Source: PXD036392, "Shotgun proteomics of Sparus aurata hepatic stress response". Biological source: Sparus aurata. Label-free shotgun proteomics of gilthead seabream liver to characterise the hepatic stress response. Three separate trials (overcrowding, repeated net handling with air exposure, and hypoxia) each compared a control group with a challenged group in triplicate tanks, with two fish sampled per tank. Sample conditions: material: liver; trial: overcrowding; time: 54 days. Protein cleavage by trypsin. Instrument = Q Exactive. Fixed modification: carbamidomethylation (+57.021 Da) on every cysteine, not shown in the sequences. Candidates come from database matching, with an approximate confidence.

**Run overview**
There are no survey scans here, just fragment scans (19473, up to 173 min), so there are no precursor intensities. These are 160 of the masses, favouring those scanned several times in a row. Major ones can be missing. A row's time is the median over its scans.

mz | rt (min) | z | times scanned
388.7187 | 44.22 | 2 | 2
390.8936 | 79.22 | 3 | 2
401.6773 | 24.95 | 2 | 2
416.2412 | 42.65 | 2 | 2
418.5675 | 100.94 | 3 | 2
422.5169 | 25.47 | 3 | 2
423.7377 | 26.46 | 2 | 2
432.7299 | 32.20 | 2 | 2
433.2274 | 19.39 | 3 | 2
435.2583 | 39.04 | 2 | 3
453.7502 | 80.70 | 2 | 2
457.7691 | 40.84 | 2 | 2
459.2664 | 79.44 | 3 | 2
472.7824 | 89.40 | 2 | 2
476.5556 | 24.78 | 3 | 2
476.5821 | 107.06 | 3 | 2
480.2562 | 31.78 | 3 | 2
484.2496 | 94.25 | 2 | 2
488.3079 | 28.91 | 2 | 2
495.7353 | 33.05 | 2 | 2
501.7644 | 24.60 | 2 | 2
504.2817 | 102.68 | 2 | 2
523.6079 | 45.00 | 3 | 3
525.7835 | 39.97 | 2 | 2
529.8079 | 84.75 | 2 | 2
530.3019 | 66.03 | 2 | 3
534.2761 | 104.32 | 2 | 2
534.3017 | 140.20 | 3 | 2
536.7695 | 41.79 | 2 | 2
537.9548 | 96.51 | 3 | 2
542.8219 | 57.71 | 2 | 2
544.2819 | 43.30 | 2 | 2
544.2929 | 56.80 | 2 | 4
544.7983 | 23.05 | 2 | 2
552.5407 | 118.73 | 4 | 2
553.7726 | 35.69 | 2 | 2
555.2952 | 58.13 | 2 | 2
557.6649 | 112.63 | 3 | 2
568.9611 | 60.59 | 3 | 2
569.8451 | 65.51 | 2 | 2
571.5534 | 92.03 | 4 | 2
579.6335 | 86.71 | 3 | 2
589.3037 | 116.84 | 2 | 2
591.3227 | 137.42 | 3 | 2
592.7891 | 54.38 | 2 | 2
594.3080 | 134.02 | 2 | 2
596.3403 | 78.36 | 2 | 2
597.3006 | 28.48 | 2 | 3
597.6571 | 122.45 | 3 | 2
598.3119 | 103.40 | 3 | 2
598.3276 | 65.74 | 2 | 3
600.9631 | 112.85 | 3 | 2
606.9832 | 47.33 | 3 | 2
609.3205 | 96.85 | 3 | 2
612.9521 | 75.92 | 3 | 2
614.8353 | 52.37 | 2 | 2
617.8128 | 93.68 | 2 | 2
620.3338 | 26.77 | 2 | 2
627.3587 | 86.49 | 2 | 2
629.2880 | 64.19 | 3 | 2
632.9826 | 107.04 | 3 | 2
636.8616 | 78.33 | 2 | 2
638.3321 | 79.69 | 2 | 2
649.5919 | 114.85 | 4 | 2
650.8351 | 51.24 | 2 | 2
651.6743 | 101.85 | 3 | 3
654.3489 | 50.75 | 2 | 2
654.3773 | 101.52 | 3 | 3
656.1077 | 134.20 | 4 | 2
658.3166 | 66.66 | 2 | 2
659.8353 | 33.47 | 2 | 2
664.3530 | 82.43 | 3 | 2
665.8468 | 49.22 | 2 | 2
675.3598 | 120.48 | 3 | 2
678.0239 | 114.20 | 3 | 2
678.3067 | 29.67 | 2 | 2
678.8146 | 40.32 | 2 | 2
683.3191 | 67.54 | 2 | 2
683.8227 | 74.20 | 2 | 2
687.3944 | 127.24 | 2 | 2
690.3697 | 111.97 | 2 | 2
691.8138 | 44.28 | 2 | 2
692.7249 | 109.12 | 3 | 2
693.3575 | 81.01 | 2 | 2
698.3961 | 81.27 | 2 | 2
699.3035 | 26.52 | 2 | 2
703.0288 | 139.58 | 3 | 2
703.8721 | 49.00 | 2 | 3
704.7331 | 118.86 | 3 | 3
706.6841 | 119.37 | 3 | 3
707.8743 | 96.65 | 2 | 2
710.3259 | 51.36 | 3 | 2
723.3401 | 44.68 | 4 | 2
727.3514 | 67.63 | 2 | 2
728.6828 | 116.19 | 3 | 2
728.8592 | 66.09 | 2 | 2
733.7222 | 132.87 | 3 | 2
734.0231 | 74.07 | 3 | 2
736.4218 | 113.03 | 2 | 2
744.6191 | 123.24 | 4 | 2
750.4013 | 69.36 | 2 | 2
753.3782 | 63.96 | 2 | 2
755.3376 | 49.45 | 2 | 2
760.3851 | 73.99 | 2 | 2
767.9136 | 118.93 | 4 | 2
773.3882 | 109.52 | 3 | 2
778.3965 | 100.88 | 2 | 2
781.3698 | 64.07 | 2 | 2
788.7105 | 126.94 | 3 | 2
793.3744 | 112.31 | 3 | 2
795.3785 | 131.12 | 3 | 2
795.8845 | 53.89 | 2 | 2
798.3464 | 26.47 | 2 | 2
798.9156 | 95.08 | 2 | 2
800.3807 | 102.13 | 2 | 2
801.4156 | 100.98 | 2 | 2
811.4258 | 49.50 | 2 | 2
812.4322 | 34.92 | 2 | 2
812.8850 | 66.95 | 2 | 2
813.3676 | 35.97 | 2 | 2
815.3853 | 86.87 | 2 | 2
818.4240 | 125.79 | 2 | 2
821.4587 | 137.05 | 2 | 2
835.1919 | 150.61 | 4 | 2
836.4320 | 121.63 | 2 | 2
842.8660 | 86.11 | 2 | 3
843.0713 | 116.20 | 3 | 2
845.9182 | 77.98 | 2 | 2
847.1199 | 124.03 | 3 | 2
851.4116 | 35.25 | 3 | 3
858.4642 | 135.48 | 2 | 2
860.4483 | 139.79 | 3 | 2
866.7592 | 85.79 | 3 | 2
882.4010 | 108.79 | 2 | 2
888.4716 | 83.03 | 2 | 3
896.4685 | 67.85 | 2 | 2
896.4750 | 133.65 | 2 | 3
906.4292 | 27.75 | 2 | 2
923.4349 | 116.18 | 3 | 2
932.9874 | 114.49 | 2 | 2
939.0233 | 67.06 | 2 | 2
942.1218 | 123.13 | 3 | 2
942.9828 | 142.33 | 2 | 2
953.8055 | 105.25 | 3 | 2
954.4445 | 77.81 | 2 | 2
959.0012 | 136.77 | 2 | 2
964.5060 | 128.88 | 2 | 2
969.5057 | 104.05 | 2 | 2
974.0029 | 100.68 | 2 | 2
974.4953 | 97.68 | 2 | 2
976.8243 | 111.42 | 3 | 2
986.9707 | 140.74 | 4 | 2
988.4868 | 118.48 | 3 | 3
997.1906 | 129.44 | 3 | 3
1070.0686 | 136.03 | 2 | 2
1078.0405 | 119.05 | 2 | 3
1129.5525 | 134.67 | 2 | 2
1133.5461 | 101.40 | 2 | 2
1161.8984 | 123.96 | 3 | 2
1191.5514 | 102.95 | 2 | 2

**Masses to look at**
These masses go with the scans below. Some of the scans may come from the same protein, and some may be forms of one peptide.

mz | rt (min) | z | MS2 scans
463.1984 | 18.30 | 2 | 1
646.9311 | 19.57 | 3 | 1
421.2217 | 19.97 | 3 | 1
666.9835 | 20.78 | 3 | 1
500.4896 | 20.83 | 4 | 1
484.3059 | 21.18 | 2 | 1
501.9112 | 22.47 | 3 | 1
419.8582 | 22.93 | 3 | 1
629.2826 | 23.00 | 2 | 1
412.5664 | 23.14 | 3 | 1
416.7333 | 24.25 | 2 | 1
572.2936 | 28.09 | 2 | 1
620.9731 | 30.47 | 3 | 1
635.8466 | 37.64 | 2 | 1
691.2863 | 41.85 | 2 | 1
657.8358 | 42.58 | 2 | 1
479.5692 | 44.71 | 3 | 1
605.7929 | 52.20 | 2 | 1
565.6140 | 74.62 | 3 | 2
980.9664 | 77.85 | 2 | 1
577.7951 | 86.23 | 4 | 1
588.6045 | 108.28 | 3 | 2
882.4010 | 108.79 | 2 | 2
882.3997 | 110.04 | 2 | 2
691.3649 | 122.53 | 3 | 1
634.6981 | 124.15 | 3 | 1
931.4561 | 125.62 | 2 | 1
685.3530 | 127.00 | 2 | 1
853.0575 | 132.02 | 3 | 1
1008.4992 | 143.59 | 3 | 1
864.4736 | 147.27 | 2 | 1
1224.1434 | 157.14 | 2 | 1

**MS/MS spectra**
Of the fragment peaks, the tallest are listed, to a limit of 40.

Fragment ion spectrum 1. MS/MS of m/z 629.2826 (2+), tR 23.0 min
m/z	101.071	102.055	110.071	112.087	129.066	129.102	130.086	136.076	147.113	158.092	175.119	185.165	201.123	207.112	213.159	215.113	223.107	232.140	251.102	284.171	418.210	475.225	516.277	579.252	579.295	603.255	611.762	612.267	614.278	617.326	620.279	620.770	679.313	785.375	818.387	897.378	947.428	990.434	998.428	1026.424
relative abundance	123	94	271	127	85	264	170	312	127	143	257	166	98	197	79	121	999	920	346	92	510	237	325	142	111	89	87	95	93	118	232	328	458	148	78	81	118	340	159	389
Call: SYGDRGFGGEGR
Conf.: 0.99
Labelled peaks: imm(E) 102.055, imm(R-NH3) 112.087, imm(Y) 136.076, y1-NH3 158.092, y1 175.119, y2-NH3 215.113, a2 223.107, y2 232.140, b2 251.102, y5 475.225, b5 579.252, prec-H2O 2+ 620.279, prec-NH3 2+ 620.770, y7 679.313, y8-NH3 818.387, b9 897.378, y10-NH3 990.434, a10 998.428, b10 1026.424

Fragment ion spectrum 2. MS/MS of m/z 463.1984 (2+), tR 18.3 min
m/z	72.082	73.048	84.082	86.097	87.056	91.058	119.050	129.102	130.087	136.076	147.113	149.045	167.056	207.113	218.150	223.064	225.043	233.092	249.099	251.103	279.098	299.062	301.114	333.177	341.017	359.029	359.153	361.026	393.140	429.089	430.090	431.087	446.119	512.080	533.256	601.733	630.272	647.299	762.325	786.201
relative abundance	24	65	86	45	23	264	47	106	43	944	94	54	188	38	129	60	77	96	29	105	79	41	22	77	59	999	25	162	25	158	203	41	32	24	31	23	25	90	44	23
Call: YDNAEDAK
Conf.: 0.99
Labelled peaks: imm(K-NH3) 84.082, imm(N) 87.056, y1-H2O 129.102, y1-NH3 130.087, imm(Y) 136.076, y1 147.113, y2 218.150, a2 251.103, b2 279.098, int DNA 301.114, y3 333.177, b3 393.140, y5 533.256, y6-NH3 630.272, y6 647.299, y7 762.325

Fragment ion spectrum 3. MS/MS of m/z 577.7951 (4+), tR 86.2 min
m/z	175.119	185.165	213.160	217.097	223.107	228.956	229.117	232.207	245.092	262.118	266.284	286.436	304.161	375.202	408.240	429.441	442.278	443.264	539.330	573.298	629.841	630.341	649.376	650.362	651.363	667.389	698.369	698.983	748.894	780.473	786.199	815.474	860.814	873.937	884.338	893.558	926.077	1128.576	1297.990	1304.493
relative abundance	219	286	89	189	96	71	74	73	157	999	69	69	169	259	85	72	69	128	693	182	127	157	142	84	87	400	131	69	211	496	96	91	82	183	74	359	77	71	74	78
Call: IVEGYSYTHLSAGDLLREER
Conf.: 0.90
Labelled peaks: y1 175.119, a2 185.165, b2 213.160, y2 304.161, y6 2+ 408.240, y10 2+ 573.298, y11 2+ 629.841, y11 2+ 13C 630.341, y12 2+ 698.369, y13 2+ 748.894, y6 815.474, y15 2+ 873.937
Another precursor seems to contribute: FNIIQPGPIR, 2+, precursor 577.84. Ions: b2 262.118, b3 375.202, y4 442.278, y5 539.330, y6 667.389, y7 780.473, y8 893.558

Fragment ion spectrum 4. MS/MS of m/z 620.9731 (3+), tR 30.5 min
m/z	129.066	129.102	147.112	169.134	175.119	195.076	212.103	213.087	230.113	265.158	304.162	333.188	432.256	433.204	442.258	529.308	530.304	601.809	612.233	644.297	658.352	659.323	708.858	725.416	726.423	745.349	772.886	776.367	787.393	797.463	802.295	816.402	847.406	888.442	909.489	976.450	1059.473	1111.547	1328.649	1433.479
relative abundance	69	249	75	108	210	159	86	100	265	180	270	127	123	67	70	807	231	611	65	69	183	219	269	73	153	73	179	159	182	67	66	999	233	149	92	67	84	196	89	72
Call: TQSQVDGERQSVLEER
Conf.: 0.99
Labelled peaks: y1 175.119, b2-H2O 212.103, b2-NH3 213.087, b2 230.113, y2 304.162, y3 433.204, y10 2+ 601.809, y11 2+ 659.323, y12 2+ 708.858, y13 2+ 772.886, y14 2+ 816.402

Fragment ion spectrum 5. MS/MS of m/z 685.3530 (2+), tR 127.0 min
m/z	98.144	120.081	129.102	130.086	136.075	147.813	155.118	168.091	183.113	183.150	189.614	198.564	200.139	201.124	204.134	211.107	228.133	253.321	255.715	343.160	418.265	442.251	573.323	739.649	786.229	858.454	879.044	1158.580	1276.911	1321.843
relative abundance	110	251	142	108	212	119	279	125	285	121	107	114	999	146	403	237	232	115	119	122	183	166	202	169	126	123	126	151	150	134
Call: NLDFDTFVTIGK
Conf.: 0.90
Labelled peaks: imm(F) 120.081, y1-H2O 129.102, y1-NH3 130.086, int VT-H2O 183.113, a2 200.139, int VT 201.124, y2 204.134, b2-NH3 211.107, b2 228.133, b3 343.160, y4 418.265

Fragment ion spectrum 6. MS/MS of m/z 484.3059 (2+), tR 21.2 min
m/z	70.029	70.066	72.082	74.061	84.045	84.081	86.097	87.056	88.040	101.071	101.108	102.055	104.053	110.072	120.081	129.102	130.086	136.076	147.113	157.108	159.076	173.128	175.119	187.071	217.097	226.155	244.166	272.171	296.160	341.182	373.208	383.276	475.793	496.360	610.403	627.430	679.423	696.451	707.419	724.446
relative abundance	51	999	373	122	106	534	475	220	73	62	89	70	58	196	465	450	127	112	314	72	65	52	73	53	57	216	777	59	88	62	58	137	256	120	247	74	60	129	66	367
Call: RIILNNPK
Conf.: 0.99
Labelled peaks: imm(P) 70.066, imm(K-NH3) 84.081, imm(L/I) 86.097, imm(N) 87.056, imm(K) 101.108, y1-H2O 129.102, y1-NH3 130.086, y1 147.113, y2-H2O 226.155, y2 244.166, y3-NH3 341.182, b3 383.276, prec-NH3 2+ 475.793, b4 496.360, b5 610.403, a6 696.451, b6-NH3 707.419, b6 724.446

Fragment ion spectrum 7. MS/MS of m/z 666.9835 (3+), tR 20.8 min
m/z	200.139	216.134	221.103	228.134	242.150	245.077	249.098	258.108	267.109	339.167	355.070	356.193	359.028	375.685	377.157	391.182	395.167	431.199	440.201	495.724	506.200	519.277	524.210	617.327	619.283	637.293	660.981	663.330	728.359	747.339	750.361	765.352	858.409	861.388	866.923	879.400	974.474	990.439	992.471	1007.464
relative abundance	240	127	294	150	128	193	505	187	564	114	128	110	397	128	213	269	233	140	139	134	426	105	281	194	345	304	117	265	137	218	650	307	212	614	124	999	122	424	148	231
Call: EHQELQNLQESGSKKED
Conf.: 0.99
Labelled peaks: int NL-CO 200.139, int SK 216.134, int NL 228.134, int LQ 242.150, y2-H2O 245.077, b2-H2O 249.098, int QE 258.108, b2 267.109, int LQN 356.193, y7 2+ 375.685, b3-H2O 377.157, y3 391.182, b3 395.167, b7-H2O 2+ 431.199, b7 2+ 440.201, y9-NH3 2+ 495.724, b4-H2O 506.200, y4 519.277, b4 524.210, b5-H2O 619.283, b5 637.293, prec-H2O 3+ 660.981, y6 663.330, b6-H2O 747.339, y7 750.361, b6 765.352, y15-NH3 2+ 858.409, b7-H2O 861.388, y15 2+ 866.923, b7 879.400, b8-H2O 974.474, y9-NH3 990.439, b8 992.471, y9 1007.464

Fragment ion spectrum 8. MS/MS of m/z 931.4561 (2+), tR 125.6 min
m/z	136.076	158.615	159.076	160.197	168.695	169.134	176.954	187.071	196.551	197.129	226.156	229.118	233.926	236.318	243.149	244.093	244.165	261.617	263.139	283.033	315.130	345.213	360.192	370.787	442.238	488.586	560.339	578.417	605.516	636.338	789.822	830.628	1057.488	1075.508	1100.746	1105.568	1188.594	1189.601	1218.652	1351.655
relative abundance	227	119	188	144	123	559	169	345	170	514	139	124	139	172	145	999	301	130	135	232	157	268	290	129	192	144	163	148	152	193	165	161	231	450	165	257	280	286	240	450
Call: DAGAPVYLYEFQYTPK
Conf.: 0.99
Labelled peaks: imm(Y) 136.076, a2 159.076, int PV-CO 169.134, b2 187.071, int PV 197.129, y2-H2O 226.156, b3 244.093, y2 244.165, int VY 263.139, b4 315.130, y3 345.213, int PVY 360.192, y5 636.338, y8-H2O 1057.488, y8 1075.508, y9 1188.594, y9 13C 1189.601, y10 1351.655

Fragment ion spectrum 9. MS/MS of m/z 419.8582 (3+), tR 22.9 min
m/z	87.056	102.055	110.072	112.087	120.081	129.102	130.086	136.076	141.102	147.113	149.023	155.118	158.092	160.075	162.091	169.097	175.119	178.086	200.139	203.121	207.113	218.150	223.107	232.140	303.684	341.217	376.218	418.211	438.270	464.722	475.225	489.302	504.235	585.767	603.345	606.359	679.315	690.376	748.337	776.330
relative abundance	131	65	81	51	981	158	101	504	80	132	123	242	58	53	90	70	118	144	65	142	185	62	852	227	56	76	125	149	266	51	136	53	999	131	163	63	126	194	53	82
The same neutral mass as scan 1, in a different charge state and at about the same time. Shared peaks include scan 1's y1, y2, y5 and y7.
Call: SYGDRGFGGEGR
Conf.: 0.99
Labelled peaks: imm(E) 102.055, imm(R-NH3) 112.087, imm(F) 120.081, imm(Y) 136.076, y1-NH3 158.092, y1 175.119, a2 223.107, y2 232.140, y5 475.225, y10 2+ 504.235, y11 2+ 585.767, y7 679.315

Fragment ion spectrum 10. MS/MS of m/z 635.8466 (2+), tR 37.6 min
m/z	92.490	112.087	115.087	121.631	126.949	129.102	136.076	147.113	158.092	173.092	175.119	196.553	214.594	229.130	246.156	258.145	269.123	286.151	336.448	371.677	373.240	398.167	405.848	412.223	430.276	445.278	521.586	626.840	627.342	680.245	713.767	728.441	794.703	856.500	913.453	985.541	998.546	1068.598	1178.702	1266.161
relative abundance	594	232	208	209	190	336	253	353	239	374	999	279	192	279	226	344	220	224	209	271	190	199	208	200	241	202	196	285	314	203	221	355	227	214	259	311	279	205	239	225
Call: (ac)-SREQQAVALAR
Conf.: 0.99
Labelled peaks: imm(R-NH3) 112.087, y1-NH3 158.092, y1 175.119, y2-NH3 229.130, y2 246.156, b2-NH3 269.123, b2 286.151, b6 2+ 371.677, b3-NH3 398.167, y4 430.276, prec-H2O 2+ 626.840, prec-H2O 2+ 13C 627.342, y7 728.441, y8 856.500, y9 985.541

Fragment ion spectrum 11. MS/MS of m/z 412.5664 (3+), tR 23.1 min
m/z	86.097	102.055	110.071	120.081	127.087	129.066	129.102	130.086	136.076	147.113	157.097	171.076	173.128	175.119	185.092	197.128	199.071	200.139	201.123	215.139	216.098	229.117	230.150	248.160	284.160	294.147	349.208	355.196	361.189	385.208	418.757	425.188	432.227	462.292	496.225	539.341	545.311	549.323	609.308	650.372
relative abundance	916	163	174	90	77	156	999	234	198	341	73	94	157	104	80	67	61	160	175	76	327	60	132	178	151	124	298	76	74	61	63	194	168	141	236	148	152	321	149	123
Call: AKLDGTTSLTTK
Conf.: 0.99
Labelled peaks: imm(L/I) 86.097, y1-H2O 129.102, y1-NH3 130.086, y1 147.113, b2 200.139, y2-H2O 230.150, y2 248.160, y3 349.208, y4 462.292, y5 549.323, y6 650.372

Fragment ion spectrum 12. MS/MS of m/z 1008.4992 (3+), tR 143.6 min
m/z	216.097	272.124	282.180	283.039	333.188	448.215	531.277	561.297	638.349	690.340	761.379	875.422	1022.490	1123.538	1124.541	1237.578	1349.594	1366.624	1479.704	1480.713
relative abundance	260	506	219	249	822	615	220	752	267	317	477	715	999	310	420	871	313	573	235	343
Call: DGVTTTGTTTLQSPLALENTFNAELDASR
Conf.: 0.90
Labelled peaks: y4-NH3 2+ 216.097, b3 272.124, int PLA 282.180, y3 333.188, y4 448.215, y5 561.297, int PLALEN 638.349, y6 690.340, y7 761.379, y8 875.422, y9 1022.490, y10 1123.538, y10 13C 1124.541, y11 1237.578, y12-NH3 1349.594, y12 1366.624, y13 1479.704, y13 13C 1480.713

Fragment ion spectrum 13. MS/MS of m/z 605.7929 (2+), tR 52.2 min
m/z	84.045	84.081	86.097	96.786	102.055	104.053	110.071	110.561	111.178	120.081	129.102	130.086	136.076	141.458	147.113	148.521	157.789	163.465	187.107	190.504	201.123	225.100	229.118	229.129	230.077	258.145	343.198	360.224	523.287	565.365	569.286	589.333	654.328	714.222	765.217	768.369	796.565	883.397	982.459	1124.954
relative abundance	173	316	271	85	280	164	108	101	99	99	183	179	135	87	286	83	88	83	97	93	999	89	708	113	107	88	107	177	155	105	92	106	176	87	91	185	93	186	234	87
Call: VEVDNMYNVK
Conf.: 0.99
Labelled peaks: imm(E-H2O) 84.045, imm(K-NH3) 84.081, imm(E) 102.055, imm(M) 104.053, y1-H2O 129.102, y1-NH3 130.086, imm(Y) 136.076, y1 147.113, a2 201.123, b2 229.118, int DN 230.077, y3-NH3 343.198, y3 360.224, y4 523.287, y5 654.328, y6 768.369, y7 883.397, y8 982.459

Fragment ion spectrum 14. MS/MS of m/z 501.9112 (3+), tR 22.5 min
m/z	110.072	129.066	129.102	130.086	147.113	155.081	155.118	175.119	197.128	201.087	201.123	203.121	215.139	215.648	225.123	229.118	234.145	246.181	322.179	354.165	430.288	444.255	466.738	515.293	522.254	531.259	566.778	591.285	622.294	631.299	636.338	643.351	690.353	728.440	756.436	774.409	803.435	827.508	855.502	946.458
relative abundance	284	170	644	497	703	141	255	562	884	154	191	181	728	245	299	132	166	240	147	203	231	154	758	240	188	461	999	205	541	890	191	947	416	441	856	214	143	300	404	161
Call: ELEAESYHDVRR
Conf.: 0.99
Labelled peaks: imm(H) 110.072, y1 175.119, int EA 201.087, a2 215.139, y3 2+ 215.648, b2-H2O 225.123, b3-H2O 354.165, y3 430.288, y7 2+ 466.738, y8-H2O 2+ 522.254, y8 2+ 531.259, y9 2+ 566.778, y10-H2O 2+ 622.294, y10 2+ 631.299

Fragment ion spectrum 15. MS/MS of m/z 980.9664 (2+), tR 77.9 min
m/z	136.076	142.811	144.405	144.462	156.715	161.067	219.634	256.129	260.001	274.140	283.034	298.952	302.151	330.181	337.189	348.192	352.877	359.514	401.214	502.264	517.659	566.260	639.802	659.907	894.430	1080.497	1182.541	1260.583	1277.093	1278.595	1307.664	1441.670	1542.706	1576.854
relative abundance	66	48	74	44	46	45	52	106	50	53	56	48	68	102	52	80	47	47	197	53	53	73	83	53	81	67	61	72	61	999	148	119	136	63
Call: FVTATYPTGEEQGEYIR
Conf.: 0.90
Labelled peaks: imm(Y) 136.076, int PTG 256.129, int TAT 274.140, b3-H2O 330.181, b3 348.192, b4-H2O 401.214, b5-H2O 502.264, y11 2+ 639.802, y7 894.430, y9 1080.497, y11-H2O 1260.583, y11 1278.595, y12 1441.670, y13 1542.706

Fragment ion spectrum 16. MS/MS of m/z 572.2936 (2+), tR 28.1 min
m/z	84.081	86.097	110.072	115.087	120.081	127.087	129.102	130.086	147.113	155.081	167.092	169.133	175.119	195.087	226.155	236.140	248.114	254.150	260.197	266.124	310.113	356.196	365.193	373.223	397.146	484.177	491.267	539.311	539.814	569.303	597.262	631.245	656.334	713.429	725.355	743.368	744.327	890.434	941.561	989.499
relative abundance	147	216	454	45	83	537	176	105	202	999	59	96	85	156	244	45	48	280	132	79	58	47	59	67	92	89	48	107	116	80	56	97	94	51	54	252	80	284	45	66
Call: GPVFSSGHDLK
Conf.: 0.99
Labelled peaks: imm(K-NH3) 84.081, imm(L/I) 86.097, imm(H) 110.072, imm(F) 120.081, a2 127.087, y1-H2O 129.102, y1-NH3 130.086, y1 147.113, b2 155.081, int GH-CO 167.092, int GH 195.087, a3 226.155, b3-H2O 236.140, b3 254.150, y2 260.197, int GHD 310.113, int SGHD 397.146, y5 569.303, y6 656.334, y7-H2O 725.355, y7 743.368, y8 890.434, y9 989.499

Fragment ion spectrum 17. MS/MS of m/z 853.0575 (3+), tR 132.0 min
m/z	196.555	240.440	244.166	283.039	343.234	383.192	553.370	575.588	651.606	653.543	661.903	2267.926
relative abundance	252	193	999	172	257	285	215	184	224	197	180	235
Call: GGSGSTYNLALEEDCMFGDPIVPK
Conf.: 0.60
Lower-ranked matches: something else, probability 0.40
Labelled peaks: y2 244.166, y3 343.234, int GDPI 383.192, y5 553.370

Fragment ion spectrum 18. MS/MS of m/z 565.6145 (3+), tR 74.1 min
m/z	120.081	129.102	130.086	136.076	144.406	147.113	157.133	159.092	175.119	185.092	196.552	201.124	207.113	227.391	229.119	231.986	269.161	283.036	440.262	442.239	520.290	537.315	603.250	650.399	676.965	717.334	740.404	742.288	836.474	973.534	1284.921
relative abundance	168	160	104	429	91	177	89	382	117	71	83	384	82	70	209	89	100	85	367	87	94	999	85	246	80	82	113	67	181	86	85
Call: VETNYDHWLPPPAR
Conf.: 0.99
Labelled peaks: imm(Y) 136.076, imm(W) 159.092, y1 175.119, a2 201.124, b2 229.119, y5 2+ 269.161, y4 440.262, y5-NH3 520.290, y5 537.315, y6 650.399, y7 836.474, y8 973.534

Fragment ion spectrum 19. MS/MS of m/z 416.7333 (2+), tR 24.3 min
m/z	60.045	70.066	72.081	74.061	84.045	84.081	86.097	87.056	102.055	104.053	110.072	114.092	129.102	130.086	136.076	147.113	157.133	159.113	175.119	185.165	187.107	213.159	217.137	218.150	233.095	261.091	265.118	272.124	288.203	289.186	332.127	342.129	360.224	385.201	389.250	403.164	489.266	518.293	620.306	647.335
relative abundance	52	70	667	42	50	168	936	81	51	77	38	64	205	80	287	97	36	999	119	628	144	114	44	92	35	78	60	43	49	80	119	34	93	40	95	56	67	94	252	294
Call: VIMEAAAK
Conf.: 0.99
Labelled peaks: imm(V) 72.081, imm(E-H2O) 84.045, imm(K-NH3) 84.081, imm(L/I) 86.097, imm(E) 102.055, imm(M) 104.053, y1-H2O 129.102, y1-NH3 130.086, y1 147.113, a2 185.165, b2 213.159, y2 218.150, int ME-CO 233.095, int ME 261.091, int EAA 272.124, y3 289.186, int MEA 332.127, y4 360.224, int MEAA 403.164, y5 489.266, y6 620.306

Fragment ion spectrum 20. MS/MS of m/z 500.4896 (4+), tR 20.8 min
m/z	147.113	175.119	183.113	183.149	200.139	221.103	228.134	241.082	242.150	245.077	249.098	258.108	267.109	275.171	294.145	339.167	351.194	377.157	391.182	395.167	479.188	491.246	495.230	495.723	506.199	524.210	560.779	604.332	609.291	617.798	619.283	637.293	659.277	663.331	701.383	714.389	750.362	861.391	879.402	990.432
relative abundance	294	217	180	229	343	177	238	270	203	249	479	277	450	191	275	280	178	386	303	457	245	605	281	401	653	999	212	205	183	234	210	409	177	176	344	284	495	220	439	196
The same neutral mass as scan 7, at another charge and at about the same time. Shared peaks include scan 7's b2, b3, b4, b5, b7, y3, y6 and y7.
Call: EHQELQNLQESGSKKED
Conf.: 0.99
Labelled peaks: int NL-CO 200.139, int NL 228.134, int LQ 242.150, y2-H2O 245.077, b2-H2O 249.098, int QE 258.108, b2 267.109, b3-H2O 377.157, y3 391.182, b3 395.167, y9-H2O 2+ 495.230, y9-NH3 2+ 495.723, b4-H2O 506.199, b4 524.210, y11-NH3 2+ 609.291, y11 2+ 617.798, b5-H2O 619.283, b5 637.293, y6 663.331, y7 750.362, b7-H2O 861.391, b7 879.402, y9-NH3 990.432

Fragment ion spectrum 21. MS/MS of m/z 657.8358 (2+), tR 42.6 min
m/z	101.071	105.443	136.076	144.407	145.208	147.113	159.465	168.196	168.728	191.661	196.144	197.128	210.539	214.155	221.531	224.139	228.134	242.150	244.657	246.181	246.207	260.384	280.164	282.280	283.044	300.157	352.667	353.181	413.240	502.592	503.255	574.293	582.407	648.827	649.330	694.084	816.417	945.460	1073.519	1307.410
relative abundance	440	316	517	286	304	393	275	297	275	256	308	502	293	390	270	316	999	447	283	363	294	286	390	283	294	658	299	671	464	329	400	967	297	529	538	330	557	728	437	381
Call: QLQEEIAEAQR
Conf.: 0.99
Labelled peaks: a1 101.071, a2 214.155, b2-H2O 224.139, b2 242.150, b3-NH3 353.181, y4 503.255, y5 574.293, prec-H2O 2+ 648.827, prec-H2O 2+ 13C 649.330, y7 816.417, y8 945.460, y9 1073.519

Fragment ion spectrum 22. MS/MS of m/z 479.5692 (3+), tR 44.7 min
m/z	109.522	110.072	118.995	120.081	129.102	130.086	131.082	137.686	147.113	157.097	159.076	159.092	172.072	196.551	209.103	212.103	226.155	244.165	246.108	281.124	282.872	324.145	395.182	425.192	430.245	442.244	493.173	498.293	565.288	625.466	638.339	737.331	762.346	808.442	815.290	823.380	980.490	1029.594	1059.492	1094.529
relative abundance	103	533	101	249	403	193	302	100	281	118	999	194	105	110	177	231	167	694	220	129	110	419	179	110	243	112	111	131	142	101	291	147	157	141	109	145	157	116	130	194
Call: TGSPNGDGLAHWPK
Conf.: 0.99
Labelled peaks: imm(H) 110.072, y1-H2O 129.102, y1-NH3 130.086, a2 131.082, y1 147.113, b2 159.076, imm(W) 159.092, int NG 172.072, int AH 209.103, int PN 212.103, y2-H2O 226.155, y2 244.165, b3 246.108, int HW 324.145, int AHW 395.182, y3 430.245, y5 638.339, y7 808.442, y9 980.490, y10 1094.529

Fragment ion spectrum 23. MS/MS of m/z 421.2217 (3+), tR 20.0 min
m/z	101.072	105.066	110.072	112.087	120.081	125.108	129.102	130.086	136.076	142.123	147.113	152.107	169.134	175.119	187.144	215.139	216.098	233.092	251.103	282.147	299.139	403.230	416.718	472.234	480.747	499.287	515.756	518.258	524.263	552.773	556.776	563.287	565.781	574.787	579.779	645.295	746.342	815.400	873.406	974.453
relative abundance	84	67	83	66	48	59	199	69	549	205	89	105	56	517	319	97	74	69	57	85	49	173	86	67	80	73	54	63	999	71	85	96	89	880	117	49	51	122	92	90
Call: LTSQGTRDLDR
Conf.: 0.99
Labelled peaks: imm(Q) 101.072, imm(R-NH3) 112.087, y1 175.119, a2 187.144, b2 215.139, int SQ 216.098, y3 403.230, y7 2+ 416.718, y8-NH3 2+ 472.234, y8 2+ 480.747, y4 518.258, y9 2+ 524.263, y10-H2O 2+ 565.781, y10 2+ 574.787, y7-NH3 815.400

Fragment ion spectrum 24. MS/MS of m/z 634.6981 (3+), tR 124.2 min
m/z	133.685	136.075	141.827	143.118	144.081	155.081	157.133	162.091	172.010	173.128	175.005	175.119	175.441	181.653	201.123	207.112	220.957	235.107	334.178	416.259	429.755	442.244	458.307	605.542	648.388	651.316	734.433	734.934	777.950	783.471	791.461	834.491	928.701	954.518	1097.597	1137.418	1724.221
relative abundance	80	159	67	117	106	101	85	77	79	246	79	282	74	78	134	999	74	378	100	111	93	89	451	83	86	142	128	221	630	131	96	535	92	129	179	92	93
Call: SFISSISLRQPIDALVR
Conf.: 0.90
Labelled peaks: int IS-CO 173.128, y1 175.119, int IS 201.123, a2 207.112, b2 235.107, y4 458.307, y13 2+ 734.433, y13 2+ 13C 734.934, y14 2+ 777.950, y7 783.471, y15 2+ 834.491

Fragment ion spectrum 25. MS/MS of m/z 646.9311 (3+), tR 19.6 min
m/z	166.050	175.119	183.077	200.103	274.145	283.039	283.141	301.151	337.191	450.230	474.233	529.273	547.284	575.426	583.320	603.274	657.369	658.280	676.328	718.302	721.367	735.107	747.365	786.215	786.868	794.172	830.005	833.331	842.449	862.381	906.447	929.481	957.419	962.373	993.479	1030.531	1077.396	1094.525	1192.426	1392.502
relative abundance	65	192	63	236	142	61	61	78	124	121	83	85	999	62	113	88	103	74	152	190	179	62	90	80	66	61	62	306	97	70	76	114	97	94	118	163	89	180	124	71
Call: SRETEDDEDDAEPSTSR
Conf.: 0.99
Labelled peaks: y1 175.119, y5 2+ 274.145, y4 450.230, b4 474.233, y5-H2O 529.273, y5 547.284, b5 603.274, y6 676.328, b6 718.302, y7 747.365, b7 833.331, b8 962.373, b9 1077.396, b10 1192.426, b12 1392.502

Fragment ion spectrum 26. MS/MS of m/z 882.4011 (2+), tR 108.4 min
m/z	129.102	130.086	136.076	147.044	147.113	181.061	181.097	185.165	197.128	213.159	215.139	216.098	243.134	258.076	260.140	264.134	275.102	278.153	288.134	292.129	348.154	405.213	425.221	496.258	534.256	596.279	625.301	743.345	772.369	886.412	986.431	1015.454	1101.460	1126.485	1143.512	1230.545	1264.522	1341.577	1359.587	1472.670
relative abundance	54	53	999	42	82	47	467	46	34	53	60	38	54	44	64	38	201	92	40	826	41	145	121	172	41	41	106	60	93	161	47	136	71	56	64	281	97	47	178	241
Call: YQLESQENFEAFMK
Conf.: 0.99
Labelled peaks: y1-H2O 129.102, y1-NH3 130.086, imm(Y) 136.076, y1 147.113, int LE-CO 215.139, int SQ 216.098, int LE 243.134, y2-H2O 260.140, a2 264.134, b2-NH3 275.102, y2 278.153, b2 292.129, int FEA 348.154, b3 405.213, y3 425.221, y4 496.258, b4 534.256, y5 625.301, y6 772.369, y7 886.412, y8 1015.454, y9-NH3 1126.485, y9 1143.512, y10 1230.545, y11-H2O 1341.577, y11 1359.587, y12 1472.670

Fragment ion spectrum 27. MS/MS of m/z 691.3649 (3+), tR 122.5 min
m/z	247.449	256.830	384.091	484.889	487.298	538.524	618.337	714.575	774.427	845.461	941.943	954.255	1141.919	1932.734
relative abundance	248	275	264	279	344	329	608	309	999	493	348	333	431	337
Call: VIESTQGLGNDLAGVMALQR
Conf.: 0.60
Lower-ranked matches: something else, probability 0.40
Labelled peaks: y4 487.298, y5 618.337, y7 774.427, y8 845.461

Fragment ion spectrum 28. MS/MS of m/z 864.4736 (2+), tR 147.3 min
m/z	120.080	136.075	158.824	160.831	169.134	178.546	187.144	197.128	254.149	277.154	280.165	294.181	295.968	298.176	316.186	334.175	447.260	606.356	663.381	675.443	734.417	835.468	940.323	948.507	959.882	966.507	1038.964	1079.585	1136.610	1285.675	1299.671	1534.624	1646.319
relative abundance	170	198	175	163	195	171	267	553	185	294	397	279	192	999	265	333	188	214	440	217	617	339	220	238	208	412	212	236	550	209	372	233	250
Call: ITTLYGLMTAGAQLFK
Conf.: 0.99
Labelled peaks: imm(F) 120.080, imm(Y) 136.075, a2 187.144, b2-H2O 197.128, y2-NH3 277.154, y2 294.181, b3-H2O 298.176, b3 316.186, int LYG 334.175, int LYGL 447.260, y5 606.356, y6 663.381, y7 734.417, y8 835.468, y9 966.507, y10 1079.585, y11 1136.610, y12 1299.671

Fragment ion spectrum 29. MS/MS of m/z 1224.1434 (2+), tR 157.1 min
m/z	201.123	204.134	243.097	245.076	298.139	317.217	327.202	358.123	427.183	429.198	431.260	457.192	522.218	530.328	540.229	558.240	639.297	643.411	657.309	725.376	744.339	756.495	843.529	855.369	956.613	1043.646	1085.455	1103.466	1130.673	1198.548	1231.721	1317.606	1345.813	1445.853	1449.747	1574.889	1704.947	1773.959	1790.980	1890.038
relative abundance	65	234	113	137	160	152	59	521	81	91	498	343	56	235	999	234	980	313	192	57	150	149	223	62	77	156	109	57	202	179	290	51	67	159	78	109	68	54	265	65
Call: (ac)-AEDVTVSEETLTSSLSLLVNLGK
Conf.: 0.99
Labelled peaks: int VT 201.123, y2 204.134, b2 243.097, int ED 245.076, y3 317.217, int LVN 327.202, b3 358.123, a4 429.198, y4 431.260, b4 457.192, y5 530.328, b5-H2O 540.229, b5 558.240, b6-H2O 639.297, y6 643.411, b6 657.309, b7 744.339, y7 756.495, y8 843.529, b8-H2O 855.369, y9 956.613, y10 1043.646, b10-H2O 1085.455, b10 1103.466, y11 1130.673, b11-H2O 1198.548, y12 1231.721, b12 1317.606, y14 1445.853, y15 1574.889, y17 1790.980, y18 1890.038

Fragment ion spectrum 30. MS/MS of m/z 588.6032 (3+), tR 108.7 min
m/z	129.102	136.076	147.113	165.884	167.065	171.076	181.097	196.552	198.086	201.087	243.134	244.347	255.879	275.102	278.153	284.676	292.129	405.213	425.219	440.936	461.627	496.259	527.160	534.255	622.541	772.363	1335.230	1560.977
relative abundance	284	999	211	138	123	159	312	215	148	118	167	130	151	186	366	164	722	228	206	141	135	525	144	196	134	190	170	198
The same neutral mass as scan 26, in a different charge state and at about the same time. Shared peaks include that scan's b2, b3, b4, y1, y2, y3, y4 and y6.
Call: YQLESQENFEAFMK
Conf.: 0.99
Labelled peaks: y1-H2O 129.102, imm(Y) 136.076, y1 147.113, int EA 201.087, int LE 243.134, b2-NH3 275.102, y2 278.153, b2 292.129, b3 405.213, y3 425.219, y4 496.259, b4 534.255, y6 772.363

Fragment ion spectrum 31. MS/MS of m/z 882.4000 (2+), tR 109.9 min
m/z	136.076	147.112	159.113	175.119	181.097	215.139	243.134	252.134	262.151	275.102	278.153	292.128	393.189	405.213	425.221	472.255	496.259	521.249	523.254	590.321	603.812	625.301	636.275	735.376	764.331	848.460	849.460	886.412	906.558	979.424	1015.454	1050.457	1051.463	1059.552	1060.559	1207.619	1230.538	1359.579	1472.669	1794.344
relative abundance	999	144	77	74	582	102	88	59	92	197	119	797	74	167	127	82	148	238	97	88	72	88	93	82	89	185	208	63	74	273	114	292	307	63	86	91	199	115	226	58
The same precursor as scan 26, but 2 min later. The peaks in common include that scan's y3, y4, y5, y7, y8, y10, y11 and y12.
Call: YQLESQENFEAFMK
Conf.: 0.99
Labelled peaks: imm(Y) 136.076, y1 147.112, b2-NH3 275.102, y2 278.153, b2 292.128, b3 405.213, y3 425.221, y4 496.259, y5 625.301, y7 886.412, y8 1015.454, y10 1230.538, y11 1359.579, y12 1472.669
Another precursor seems to contribute: LEQLHNLPGGFLSSVASQQDGAMSR, 3+, precursor 881.44. Ions: y1 175.119, b2 243.134, y2 262.151, y3 393.189, y5 521.249, y6 636.275, b6 735.376, y7 764.331, b7 848.460, y9 979.424, y10 1050.457, b10 1059.552

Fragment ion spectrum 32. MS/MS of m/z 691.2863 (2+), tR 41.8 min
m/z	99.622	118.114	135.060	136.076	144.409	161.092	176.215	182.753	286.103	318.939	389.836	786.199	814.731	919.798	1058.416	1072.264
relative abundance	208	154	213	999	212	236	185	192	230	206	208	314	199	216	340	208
Call: SGSYRDGYDGYAA
Conf.: 0.60
Lower-ranked matches: something else, probability 0.40
Labelled peaks: imm(Y) 136.076, y2 161.092, b10 1058.416

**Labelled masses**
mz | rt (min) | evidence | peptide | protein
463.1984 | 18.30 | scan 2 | YDNAEDAK | cirbpa
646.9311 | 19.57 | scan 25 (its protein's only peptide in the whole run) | SRETEDDEDDAEPSTSR | CACTIN (rests on one peptide)
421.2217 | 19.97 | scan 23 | LTSQGTRDLDR | rps19
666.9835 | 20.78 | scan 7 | EHQELQNLQESGSKKED | Endoplasmic reticulum transmembrane protein (A0A671XUG3)
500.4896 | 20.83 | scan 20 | EHQELQNLQESGSKKED | Endoplasmic reticulum transmembrane protein (A0A671XUG3)
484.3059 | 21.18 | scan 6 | RIILNNPK | ECHDC3
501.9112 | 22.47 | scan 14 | ELEAESYHDVRR | SPTBN2
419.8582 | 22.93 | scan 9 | SYGDRGFGGEGR | cirbpa
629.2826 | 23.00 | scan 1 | SYGDRGFGGEGR | cirbpa
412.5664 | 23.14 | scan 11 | AKLDGTTSLTTK | apobb.1
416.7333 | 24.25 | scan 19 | VIMEAAAK | aldh3a2b
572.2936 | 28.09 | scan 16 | GPVFSSGHDLK | ECHDC3
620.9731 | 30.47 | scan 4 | TQSQVDGERQSVLEER | SPTBN2
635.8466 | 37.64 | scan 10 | (ac)-SREQQAVALAR | aldh3a2b
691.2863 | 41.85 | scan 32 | SGSYRDGYDGYAA (uncertain) | cirbpa, if the peptide is right
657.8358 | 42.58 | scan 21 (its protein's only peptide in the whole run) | QLQEEIAEAQR | BCCIP (rests on one peptide)
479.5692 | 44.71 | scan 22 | TGSPNGDGLAHWPK | Carboxylesterase type B domain-containing protein (A0A671U713)
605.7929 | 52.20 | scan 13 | VEVDNMYNVK | apobb.1
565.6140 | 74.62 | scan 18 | VETNYDHWLPPPAR | N-acylethanolamine-hydrolyzing acid amidase (A0A671X4U9)
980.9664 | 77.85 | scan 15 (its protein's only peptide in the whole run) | FVTATYPTGEEQGEYIR | pdcd6ip (rests on one peptide)
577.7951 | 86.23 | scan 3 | IVEGYSYTHLSAGDLLREER | CMPK1
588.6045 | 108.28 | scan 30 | YQLESQENFEAFMK | FABP1
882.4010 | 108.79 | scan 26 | YQLESQENFEAFMK | FABP1
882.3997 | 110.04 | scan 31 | YQLESQENFEAFMK | FABP1
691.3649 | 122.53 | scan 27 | VIESTQGLGNDLAGVMALQR (uncertain) | SPTBN2, if the peptide is right
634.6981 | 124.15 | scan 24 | SFISSISLRQPIDALVR | apobb.1
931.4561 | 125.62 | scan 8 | DAGAPVYLYEFQYTPK | Carboxylesterase type B domain-containing protein (A0A671U713)
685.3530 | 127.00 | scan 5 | NLDFDTFVTIGK | Carboxylesterase type B domain-containing protein (A0A671U713)
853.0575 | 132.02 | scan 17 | GGSGSTYNLALEEDCMFGDPIVPK (uncertain) | CTSZ, if the peptide is right
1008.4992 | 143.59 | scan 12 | DGVTTTGTTTLQSPLALENTFNAELDASR | apobb.1
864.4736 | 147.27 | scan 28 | ITTLYGLMTAGAQLFK | selenol
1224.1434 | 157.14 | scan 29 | (ac)-AEDVTVSEETLTSSLSLLVNLGK | selenol

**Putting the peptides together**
- Scans 1, 2 and 9: 2 peptides of Cold inducible RNA binding protein a (cirbpa, A0A671WTP3). These scans cover residues 53-60 and 120-131 of its 182 residues. Scan 32 may belong here too.
- Scans 4 and 14: 2 peptides of Spectrin beta chain (SPTBN2, A0A671YL93). These scans cover residues 473-484 and 1536-1551 of its 2360 residues. Scan 27 may belong here too.
- Scans 5, 8 and 22: 3 peptides of Carboxylesterase type B domain-containing protein (A0A671U713). These scans cover residues 183-194, 315-330 and 388-401 of its 976 residues.
- Scans 6 and 16: 2 peptides of Enoyl-CoA hydratase domain-containing protein 3, mitochondrial (ECHDC3, A0A671XYS3). These scans cover residues 47-54 and 89-99 of its 296 residues.
- Scans 10 and 19: 2 peptides of Aldehyde dehydrogenase (aldh3a2b, A0A671W9Z7). These scans cover residues 2-12 and 195-202 of its 507 residues.
- Scans 11, 12, 13 and 24: 4 peptides of Vitellogenin domain-containing protein (apobb.1, A0A671W882). These scans cover residues 111-120, 1612-1640, 2158-2174 and 3075-3086 of its 3768 residues.
- Scans 28 and 29: 2 peptides of Selenoprotein L (selenol, A0A671V8T0). These scans cover residues 2-24 and 46-61 of its 158 residues.